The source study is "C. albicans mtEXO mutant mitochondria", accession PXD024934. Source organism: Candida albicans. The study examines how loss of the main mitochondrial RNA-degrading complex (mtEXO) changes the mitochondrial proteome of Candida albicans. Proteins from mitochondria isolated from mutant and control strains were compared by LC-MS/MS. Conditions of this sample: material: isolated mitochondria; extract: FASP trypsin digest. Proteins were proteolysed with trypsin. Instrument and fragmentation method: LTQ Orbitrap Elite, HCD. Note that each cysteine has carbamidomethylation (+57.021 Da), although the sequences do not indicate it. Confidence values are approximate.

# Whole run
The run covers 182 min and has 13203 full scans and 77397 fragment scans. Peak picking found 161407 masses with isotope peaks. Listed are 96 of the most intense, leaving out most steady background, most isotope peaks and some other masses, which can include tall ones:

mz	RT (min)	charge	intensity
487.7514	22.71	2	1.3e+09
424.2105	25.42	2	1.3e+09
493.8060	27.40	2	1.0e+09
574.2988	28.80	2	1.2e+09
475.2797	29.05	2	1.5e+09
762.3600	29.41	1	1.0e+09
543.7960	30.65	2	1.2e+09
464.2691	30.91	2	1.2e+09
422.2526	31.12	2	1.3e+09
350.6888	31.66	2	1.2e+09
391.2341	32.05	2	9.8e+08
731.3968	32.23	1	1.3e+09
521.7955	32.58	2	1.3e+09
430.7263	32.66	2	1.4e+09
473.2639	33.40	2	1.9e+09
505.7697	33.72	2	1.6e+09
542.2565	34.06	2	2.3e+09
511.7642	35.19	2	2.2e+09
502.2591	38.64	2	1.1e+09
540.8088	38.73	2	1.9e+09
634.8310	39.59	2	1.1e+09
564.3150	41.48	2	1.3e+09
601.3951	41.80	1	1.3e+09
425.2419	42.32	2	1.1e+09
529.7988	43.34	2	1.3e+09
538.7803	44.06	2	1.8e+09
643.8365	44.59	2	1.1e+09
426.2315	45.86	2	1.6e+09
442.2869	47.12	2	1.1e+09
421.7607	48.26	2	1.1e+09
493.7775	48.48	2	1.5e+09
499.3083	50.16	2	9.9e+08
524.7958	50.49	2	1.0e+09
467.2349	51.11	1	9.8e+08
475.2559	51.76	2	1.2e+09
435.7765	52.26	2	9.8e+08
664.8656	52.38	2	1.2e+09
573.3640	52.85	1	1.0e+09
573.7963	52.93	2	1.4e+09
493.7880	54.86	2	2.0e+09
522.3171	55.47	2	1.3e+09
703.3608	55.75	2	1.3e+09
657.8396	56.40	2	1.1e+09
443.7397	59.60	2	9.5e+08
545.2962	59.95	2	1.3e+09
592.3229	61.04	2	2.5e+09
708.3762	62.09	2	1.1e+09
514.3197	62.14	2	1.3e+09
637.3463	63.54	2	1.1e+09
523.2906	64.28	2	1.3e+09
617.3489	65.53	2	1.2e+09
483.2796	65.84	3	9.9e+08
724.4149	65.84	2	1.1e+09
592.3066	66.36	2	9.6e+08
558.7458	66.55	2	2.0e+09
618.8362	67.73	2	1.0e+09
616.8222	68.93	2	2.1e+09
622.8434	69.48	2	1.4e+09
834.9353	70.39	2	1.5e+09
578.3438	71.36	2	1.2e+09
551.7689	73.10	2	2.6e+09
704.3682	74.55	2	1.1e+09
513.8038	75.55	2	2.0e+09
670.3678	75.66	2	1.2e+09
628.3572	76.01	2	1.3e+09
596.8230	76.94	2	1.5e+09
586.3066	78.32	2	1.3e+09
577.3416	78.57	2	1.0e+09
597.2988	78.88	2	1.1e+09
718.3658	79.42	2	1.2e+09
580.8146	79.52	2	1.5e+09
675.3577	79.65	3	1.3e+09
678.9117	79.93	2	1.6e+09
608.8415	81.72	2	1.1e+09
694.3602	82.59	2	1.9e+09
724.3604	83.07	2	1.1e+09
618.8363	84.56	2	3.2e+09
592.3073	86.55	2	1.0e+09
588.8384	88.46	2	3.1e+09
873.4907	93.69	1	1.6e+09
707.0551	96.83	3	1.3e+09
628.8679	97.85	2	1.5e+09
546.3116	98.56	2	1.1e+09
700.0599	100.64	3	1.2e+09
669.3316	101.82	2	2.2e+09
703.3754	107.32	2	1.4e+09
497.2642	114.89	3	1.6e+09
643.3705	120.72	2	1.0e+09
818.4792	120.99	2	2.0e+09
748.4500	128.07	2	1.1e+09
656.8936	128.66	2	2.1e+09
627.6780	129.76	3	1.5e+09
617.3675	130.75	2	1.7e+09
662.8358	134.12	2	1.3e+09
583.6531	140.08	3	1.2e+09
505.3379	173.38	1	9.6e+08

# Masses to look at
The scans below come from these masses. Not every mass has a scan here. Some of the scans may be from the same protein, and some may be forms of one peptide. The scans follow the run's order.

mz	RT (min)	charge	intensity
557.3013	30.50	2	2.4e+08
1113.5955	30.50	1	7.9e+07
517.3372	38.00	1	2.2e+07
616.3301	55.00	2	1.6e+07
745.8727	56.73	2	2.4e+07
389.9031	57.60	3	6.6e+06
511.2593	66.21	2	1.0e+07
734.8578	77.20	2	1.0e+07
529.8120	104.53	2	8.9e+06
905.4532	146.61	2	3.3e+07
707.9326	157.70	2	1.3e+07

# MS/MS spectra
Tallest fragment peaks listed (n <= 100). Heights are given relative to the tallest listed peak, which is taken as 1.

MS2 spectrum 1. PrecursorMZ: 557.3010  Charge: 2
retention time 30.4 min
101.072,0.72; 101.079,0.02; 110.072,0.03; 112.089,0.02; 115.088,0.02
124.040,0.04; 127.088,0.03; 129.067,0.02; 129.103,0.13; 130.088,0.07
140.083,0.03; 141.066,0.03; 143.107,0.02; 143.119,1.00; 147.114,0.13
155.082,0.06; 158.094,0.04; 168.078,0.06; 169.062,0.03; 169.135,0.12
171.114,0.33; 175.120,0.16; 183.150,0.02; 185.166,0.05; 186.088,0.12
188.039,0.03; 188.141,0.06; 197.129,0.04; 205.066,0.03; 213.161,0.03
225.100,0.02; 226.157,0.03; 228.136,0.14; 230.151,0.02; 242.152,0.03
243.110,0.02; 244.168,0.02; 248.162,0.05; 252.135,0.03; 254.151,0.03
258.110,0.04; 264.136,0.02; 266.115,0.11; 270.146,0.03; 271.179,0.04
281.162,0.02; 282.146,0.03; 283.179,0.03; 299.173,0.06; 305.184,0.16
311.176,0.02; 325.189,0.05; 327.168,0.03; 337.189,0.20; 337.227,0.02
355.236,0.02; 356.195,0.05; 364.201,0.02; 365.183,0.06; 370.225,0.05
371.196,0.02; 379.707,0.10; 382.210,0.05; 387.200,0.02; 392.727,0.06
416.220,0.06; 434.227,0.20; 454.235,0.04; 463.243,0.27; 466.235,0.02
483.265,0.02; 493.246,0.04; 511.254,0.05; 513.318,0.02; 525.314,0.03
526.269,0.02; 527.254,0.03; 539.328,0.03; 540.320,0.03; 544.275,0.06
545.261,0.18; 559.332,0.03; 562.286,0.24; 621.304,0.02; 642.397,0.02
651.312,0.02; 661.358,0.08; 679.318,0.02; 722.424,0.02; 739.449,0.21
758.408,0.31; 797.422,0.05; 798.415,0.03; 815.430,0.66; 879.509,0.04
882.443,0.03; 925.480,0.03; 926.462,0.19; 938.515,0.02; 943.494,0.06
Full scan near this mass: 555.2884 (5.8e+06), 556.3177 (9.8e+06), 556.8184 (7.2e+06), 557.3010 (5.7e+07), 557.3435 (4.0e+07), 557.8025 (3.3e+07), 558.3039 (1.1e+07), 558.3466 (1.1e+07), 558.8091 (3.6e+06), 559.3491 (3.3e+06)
Candidate: GLQGPVQEGTK (99%)
From: Sphingolipid C9-methyltransferase (MTS1, Q5APD4)
What each peak is: 143.119 [a2], 101.072 [immonium Q], 815.430 [y8], 171.114 [b2], 758.408 [y7], 463.243 [y9-H2O(2+)], 562.286 [y5], 434.227 [y4], 926.462 [y9-NH3], 545.261 [y5-NH3], 305.184 [y3], 228.136 [internal VQ], 147.114 [y1], 129.103 [y1-H2O], 169.135 [internal PV-CO], 186.088 [internal QG], 379.707 [y7(2+)], 661.358 [y6], 130.088 [y1-NH3], 943.494 [y9], 155.082 [internal GP], 299.173 [b3], 416.220 [y4-H2O], 544.275 [y5-H2O], 325.189 [internal PVQ], 356.195 [b4], 797.422 [y8-H2O], 248.162 [y2], 511.254 [internal PVQEG], 382.210 [internal QGPV], 158.094 [internal QG-CO], 271.179 [a3], 454.235 [internal PVQE], 197.129 [internal PV], 258.110 [internal QE], 925.480 [y9-H2O], 127.088 [internal GP-CO], 242.152 [internal LQ], 254.151 [internal GPV], 282.146 [b3-NH3], 371.196 [y7-NH3(2+)], 281.162 [b3-H2O], 230.151 [y2-H2O]

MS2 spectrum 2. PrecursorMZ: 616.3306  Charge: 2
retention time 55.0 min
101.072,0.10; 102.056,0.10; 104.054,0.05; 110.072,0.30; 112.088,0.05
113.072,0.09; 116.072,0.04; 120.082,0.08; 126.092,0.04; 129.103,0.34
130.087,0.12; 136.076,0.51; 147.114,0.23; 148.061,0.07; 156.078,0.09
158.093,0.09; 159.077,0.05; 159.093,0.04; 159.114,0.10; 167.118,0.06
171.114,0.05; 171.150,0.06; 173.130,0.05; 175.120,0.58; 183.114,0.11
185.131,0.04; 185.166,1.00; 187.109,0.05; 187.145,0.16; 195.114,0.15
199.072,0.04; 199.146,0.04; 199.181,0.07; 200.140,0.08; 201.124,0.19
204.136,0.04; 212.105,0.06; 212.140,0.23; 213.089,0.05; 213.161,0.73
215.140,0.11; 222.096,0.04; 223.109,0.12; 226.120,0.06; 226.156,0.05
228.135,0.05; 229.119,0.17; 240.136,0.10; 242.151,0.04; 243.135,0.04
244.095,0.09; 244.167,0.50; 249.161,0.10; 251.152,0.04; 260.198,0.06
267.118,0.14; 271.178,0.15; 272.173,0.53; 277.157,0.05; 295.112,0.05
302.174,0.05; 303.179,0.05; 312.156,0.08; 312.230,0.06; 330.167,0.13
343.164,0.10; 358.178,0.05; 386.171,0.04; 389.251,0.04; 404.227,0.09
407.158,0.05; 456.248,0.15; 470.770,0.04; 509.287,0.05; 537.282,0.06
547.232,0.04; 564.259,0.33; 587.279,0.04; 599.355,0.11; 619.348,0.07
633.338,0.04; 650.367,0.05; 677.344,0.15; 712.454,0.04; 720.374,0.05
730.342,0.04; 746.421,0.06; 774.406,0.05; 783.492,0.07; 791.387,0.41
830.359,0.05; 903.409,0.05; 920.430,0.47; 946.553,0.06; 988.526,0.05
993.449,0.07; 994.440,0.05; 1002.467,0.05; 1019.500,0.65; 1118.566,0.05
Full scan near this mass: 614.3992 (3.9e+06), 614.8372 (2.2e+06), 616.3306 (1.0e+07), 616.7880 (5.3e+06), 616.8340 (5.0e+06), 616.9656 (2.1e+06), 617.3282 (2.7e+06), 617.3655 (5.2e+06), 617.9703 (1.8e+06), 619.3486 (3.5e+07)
Candidate: LVVENICTQR (99%)
From: PIN domain-containing protein (CAALFM_C401020CA, A0A1D8PL84)
What each peak is: 185.166 [a2], 213.161 [b2], 1019.500 [y8], 175.120 [y1], 920.430 [y7], 791.387 [y6], 564.259 [y4], 456.248 [internal VENI], 677.344 [y5], 330.167 [y5-H2O(2+)], 101.072 [immonium Q], 102.056 [immonium E], 343.164 [internal VEN], 158.093 [y1-NH3], 404.227 [y3], 312.230 [b3], 303.179 [y2], 903.409 [y7-NH3], 112.088 [immonium R-NH3], 1118.566 [y9], 1002.467 [y8-NH3], 547.232 [y4-NH3]

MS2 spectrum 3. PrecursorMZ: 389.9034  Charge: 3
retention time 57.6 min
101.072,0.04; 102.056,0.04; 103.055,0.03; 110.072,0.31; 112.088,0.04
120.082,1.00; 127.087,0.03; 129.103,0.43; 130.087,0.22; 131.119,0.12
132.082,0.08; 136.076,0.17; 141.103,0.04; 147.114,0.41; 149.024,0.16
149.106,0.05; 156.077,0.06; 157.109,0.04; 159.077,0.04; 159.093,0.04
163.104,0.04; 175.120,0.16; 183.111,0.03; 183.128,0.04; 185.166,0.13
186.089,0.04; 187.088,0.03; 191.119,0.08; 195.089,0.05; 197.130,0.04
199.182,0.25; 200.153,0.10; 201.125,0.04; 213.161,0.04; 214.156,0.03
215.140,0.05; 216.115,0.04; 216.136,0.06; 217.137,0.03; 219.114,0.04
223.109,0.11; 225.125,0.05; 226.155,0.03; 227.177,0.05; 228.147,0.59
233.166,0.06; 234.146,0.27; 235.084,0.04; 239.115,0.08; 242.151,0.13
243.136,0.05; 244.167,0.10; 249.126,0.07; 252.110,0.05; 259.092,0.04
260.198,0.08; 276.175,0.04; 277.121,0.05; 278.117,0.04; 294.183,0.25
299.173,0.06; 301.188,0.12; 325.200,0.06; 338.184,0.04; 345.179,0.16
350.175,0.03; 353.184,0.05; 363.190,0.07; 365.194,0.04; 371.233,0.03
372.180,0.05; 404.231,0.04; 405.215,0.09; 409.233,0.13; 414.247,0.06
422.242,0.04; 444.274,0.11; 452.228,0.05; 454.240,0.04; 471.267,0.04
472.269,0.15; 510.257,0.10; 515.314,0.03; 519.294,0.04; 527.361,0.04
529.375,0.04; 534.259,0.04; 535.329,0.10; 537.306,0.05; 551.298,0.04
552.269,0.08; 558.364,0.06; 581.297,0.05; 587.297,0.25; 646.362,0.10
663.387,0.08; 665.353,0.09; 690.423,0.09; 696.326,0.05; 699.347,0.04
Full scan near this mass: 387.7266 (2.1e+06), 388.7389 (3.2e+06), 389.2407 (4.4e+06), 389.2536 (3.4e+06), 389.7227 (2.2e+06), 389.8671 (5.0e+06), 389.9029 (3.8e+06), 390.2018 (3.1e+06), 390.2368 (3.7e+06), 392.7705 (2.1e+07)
Candidate: ILNHYLIGPK (99%)
From: PIN domain-containing protein (CAALFM_C401020CA, A0A1D8PL84)
What each peak is: 129.103 [y1-H2O], 147.114 [y1], 110.072 [immonium H], 199.182 [a2], 130.087 [y1-NH3], 136.076 [immonium Y], 301.188 [y3], 244.167 [y2], 690.423 [y6], 414.247 [y7(2+)], 227.177 [b2], 471.267 [y8(2+)], 519.294 [y9-NH3(2+)], 527.361 [y5], 226.155 [y2-H2O]
Apparently also in the isolation window: RAPFDAFESK [z=3] - 228.147 [b2], 234.146 [y2], 325.200 [b3], 363.190 [y3], 472.269 [b4], 510.257 [y4], 581.297 [y5], 587.297 [b5], 696.326 [y6]

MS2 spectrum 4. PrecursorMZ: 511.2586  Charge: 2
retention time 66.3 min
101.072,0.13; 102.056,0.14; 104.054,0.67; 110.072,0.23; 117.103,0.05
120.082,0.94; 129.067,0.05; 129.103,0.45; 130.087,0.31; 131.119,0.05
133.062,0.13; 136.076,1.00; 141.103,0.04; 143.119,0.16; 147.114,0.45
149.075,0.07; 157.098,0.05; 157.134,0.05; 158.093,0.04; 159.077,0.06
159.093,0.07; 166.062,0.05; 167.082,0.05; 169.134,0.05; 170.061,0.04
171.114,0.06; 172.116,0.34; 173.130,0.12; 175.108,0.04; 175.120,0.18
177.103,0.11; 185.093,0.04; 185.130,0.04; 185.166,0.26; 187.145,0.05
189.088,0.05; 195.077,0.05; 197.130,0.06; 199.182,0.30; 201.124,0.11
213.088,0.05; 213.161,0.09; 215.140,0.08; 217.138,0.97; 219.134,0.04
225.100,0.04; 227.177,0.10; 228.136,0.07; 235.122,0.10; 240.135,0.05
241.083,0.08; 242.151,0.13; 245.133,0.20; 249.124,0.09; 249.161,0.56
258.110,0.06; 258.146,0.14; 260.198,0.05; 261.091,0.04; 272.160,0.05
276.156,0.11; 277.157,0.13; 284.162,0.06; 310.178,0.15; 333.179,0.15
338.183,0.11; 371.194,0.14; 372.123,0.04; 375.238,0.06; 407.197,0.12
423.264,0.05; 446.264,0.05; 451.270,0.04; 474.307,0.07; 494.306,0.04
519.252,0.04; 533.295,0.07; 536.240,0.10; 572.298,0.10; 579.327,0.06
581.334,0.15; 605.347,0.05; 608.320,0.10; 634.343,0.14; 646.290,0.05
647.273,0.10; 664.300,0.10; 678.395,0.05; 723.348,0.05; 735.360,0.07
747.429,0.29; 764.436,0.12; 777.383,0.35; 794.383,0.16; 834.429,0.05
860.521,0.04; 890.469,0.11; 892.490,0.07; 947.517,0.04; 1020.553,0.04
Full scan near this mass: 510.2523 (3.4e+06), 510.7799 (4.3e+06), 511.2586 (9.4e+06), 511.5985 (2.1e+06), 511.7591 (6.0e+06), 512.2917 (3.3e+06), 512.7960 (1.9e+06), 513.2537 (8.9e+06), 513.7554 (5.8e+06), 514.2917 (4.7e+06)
Candidate: MLLQEMEK (99%)
From: Protein BCP1 (BCP1, Q59PE7)
What each peak is: 217.138 [a2], 104.054 [immonium M], 129.103 [y1-H2O], 147.114 [y1], 777.383 [y6], 130.087 [y1-NH3], 245.133 [b2], 102.056 [immonium E], 371.194 [internal LQE], 258.146 [y2-H2O], 101.072 [immonium Q], 407.197 [y3], 276.156 [y2], 890.469 [y7], 647.273 [y5-NH3], 536.240 [y4], 664.300 [y5], 646.290 [y5-H2O]

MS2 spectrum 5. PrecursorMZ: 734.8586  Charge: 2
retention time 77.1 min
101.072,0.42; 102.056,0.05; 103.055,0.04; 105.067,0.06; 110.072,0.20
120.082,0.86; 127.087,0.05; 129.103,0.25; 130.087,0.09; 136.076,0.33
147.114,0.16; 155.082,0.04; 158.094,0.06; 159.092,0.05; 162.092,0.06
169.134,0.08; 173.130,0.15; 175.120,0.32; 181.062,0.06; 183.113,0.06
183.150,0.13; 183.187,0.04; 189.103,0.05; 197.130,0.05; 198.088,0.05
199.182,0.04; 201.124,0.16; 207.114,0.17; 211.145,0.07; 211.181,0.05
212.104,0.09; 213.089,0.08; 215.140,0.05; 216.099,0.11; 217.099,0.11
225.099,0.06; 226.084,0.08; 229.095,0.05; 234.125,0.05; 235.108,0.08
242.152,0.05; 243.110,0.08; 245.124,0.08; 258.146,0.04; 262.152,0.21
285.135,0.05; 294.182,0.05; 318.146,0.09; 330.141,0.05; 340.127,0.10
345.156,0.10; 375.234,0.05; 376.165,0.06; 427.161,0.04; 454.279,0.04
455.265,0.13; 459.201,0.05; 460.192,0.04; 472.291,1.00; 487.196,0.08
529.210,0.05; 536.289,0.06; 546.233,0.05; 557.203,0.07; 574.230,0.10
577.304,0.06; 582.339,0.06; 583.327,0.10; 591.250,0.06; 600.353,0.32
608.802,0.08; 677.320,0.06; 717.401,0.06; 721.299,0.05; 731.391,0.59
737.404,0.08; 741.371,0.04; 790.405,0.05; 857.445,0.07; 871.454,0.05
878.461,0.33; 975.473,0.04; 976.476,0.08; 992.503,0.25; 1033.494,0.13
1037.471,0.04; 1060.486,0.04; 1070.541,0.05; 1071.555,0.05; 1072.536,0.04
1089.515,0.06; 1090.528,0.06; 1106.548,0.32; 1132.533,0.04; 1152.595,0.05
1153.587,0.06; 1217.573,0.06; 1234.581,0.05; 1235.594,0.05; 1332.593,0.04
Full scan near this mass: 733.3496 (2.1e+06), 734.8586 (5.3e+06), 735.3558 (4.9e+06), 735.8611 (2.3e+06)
Candidate: FSQNNFMQPISR (99%)
From: PIN domain-containing protein (CAALFM_C401020CA, A0A1D8PL84)
What each peak is: 472.291 [y4], 120.082 [immonium F], 731.391 [y6], 101.072 [immonium Q], 878.461 [y7], 1106.548 [y9], 600.353 [y5], 175.120 [y1], 992.503 [y8], 262.152 [y2], 207.114 [a2], 201.124 [internal IS], 173.130 [internal IS-CO], 455.265 [y4-NH3], 183.150 [internal PI-CO], 216.099 [internal SQ], 217.099 [b2-H2O], 345.156 [b3-H2O], 583.327 [y5-NH3], 574.230 [b5-NH3], 243.110 [internal QN], 608.802 [y10-H2O(2+)], 235.108 [b2], 245.124 [y2-NH3], 211.145 [internal PI], 591.250 [b5], 1217.573 [y10-NH3], 582.339 [y5-H2O], 376.165 [internal NNF], 183.113 [internal IS-H2O], 1089.515 [y9-NH3], 158.094 [y1-NH3], 721.299 [b6-NH3], 229.095 [internal NN], 198.088 [internal SQ-H2O], 375.234 [y3], 330.141 [internal SQN], 459.201 [b4-H2O], 454.279 [y4-H2O], 975.473 [y8-NH3]

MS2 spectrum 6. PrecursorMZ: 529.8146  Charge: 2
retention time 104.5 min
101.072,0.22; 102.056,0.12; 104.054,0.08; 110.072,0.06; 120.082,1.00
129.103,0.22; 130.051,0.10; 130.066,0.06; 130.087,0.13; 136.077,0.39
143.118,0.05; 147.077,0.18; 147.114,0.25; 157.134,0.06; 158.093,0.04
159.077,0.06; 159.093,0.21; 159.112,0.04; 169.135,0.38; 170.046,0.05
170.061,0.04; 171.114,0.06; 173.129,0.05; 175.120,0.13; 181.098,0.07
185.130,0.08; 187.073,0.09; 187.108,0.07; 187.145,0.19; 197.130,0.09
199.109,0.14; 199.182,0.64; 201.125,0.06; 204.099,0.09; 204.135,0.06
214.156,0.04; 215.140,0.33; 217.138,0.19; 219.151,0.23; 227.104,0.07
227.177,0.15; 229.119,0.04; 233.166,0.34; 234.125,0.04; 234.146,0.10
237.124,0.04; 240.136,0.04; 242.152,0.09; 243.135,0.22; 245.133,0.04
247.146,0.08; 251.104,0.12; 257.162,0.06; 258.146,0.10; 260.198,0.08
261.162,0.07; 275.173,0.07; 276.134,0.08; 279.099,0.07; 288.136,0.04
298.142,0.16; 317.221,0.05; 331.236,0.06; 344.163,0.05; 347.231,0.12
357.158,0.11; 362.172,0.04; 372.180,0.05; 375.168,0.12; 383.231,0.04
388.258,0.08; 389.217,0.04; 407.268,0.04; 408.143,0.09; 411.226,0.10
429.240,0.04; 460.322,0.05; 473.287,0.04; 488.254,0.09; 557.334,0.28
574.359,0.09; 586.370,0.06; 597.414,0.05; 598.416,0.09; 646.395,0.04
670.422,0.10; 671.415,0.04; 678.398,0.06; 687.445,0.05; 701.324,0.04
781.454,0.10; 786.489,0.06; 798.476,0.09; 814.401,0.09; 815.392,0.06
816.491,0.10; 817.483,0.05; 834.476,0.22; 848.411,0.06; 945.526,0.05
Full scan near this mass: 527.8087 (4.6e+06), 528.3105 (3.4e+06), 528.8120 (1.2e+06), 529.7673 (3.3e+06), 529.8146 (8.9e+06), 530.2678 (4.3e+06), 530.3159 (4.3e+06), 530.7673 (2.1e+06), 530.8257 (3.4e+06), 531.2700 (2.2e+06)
Candidate: LFQLPEALK (85%)
From: PIN domain-containing protein (CAALFM_C401020CA, A0A1D8PL84)
What each peak is: 120.082 [immonium F], 233.166 [a2], 557.334 [y5], 147.114 [y1], 101.072 [immonium Q], 129.103 [y1-H2O], 298.142 [internal PEA], 130.087 [y1-NH3], 102.056 [immonium E], 670.422 [y6], 411.226 [internal LPEA], 781.454 [y7-NH3], 798.476 [y7], 260.198 [y2], 261.162 [b2], 331.236 [y3], 389.217 [b3]

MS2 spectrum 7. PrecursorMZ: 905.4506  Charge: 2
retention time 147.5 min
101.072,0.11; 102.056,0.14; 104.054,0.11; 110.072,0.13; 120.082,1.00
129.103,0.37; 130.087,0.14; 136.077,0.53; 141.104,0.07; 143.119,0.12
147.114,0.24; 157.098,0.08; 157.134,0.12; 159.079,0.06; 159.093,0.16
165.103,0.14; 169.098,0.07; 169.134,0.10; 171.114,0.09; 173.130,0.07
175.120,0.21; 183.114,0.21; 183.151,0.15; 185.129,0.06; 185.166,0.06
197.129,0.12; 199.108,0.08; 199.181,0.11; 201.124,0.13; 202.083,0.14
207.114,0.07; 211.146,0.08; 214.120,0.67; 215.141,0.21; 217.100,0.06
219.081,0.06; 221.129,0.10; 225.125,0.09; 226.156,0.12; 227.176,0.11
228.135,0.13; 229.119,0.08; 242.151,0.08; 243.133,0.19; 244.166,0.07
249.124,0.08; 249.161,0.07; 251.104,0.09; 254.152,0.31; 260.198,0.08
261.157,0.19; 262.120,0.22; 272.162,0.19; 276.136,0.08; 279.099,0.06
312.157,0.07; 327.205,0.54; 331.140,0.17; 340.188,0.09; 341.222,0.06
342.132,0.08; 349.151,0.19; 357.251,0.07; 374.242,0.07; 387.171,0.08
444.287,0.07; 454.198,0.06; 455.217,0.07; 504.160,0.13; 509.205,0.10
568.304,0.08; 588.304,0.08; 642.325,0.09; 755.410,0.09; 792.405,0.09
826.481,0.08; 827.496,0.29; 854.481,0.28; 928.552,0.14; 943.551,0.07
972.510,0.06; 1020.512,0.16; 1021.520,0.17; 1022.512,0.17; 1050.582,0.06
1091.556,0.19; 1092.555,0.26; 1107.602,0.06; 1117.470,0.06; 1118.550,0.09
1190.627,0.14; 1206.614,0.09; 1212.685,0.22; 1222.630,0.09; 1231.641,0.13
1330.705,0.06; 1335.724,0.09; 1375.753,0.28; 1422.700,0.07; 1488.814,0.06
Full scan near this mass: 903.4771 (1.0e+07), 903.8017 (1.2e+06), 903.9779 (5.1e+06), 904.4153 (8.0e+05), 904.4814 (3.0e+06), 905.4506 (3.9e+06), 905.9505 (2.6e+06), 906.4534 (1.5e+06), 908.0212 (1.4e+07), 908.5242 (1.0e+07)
Candidate: FNSMVLEEMNQLINK (99%)
From: Carboxylic ester hydrolase (CAALFM_C600490WA, A0A1D8PPD3)
What each peak is: 120.082 [immonium F], 129.103 [y1-H2O], 147.114 [y1], 262.120 [b2], 349.151 [b3], 261.157 [y2], 331.140 [b3-H2O], 130.087 [y1-NH3], 102.056 [immonium E], 1231.641 [y10], 101.072 [immonium Q], 104.054 [immonium M], 1118.550 [y9], 374.242 [y3], 1330.705 [y11]
Apparently also in the isolation window: ELGDGFVADLTSAGMGLR [z=2] - 175.120 [y1], 243.133 [b2], 792.405 [y8], 1020.512 [y10], 1091.556 [y11], 1190.627 [y12]

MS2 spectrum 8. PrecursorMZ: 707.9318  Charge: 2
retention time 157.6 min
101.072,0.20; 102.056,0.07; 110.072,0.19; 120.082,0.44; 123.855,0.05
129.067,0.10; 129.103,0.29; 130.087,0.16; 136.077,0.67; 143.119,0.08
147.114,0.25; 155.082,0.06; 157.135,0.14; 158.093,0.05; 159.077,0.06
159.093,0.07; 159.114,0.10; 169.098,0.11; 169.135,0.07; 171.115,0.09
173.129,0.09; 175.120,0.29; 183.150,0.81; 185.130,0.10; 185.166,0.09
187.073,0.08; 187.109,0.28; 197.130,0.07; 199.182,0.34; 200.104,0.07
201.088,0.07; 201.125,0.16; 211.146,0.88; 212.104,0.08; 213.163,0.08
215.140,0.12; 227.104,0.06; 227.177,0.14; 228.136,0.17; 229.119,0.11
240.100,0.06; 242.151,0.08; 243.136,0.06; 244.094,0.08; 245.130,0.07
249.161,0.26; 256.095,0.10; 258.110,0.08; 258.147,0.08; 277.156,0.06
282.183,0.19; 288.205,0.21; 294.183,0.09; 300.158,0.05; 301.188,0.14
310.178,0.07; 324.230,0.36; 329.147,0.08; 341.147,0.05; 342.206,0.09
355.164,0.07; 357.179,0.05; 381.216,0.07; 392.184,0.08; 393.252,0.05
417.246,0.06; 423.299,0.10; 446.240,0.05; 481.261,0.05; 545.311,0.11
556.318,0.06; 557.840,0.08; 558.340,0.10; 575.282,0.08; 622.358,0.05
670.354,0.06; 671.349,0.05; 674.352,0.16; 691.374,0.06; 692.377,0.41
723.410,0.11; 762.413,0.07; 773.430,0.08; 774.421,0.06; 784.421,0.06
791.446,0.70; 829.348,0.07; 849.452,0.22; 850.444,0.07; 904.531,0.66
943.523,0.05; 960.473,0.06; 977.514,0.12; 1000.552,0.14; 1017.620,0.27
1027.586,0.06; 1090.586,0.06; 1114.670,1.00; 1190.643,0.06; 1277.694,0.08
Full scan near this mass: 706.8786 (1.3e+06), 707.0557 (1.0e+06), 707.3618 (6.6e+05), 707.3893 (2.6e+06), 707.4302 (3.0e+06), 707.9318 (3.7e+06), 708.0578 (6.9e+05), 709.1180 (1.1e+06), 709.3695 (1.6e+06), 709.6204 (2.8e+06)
Candidate: VSIPLIVFQELR selected as M+1 (99%)
From: PIN domain-containing protein (CAALFM_C401020CA, A0A1D8PL84)
What each peak is: 1114.670 [y9], 791.446 [y6], 904.531 [y7], 120.082 [immonium F], 692.377 [y5], 324.230 [internal IPL], 175.120 [y1], 187.109 [b2], 1017.620 [y8], 288.205 [y2], 101.072 [immonium Q], 282.183 [b3-H2O], 545.311 [y4], 169.098 [b2-H2O], 423.299 [internal PLIV], 558.340 [y9(2+) M+1], 159.114 [a2], 557.840 [y9(2+)], 773.430 [y6-H2O], 102.056 [immonium E], 774.421 [y6-NH3], 417.246 [y3], 158.093 [y1-NH3]

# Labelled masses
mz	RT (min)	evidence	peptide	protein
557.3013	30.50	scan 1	GLQGPVQEGTK	MTS1
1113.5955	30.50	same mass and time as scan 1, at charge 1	GLQGPVQEGTK	MTS1
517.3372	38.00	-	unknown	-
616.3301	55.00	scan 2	LVVENICTQR	PIN domain-containing protein (A0A1D8PL84)
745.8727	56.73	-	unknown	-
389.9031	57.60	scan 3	ILNHYLIGPK	PIN domain-containing protein (A0A1D8PL84)
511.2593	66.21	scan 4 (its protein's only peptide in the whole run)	MLLQEMEK	BCP1 (rests on one peptide)
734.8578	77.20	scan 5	FSQNNFMQPISR	PIN domain-containing protein (A0A1D8PL84)
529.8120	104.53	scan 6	LFQLPEALK	PIN domain-containing protein (A0A1D8PL84)
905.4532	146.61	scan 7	FNSMVLEEMNQLINK	Carboxylic ester hydrolase (A0A1D8PPD3)
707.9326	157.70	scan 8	VSIPLIVFQELR selected as M+1	PIN domain-containing protein (A0A1D8PL84)

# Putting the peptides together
- Scans 2, 3, 5, 6 and 8: 5 peptides of PIN domain-containing protein (CAALFM_C401020CA, A0A1D8PL84). These scans cover residues 446-455, 604-612, 677-686, 889-900 and 1037-1048 of its 1200 residues.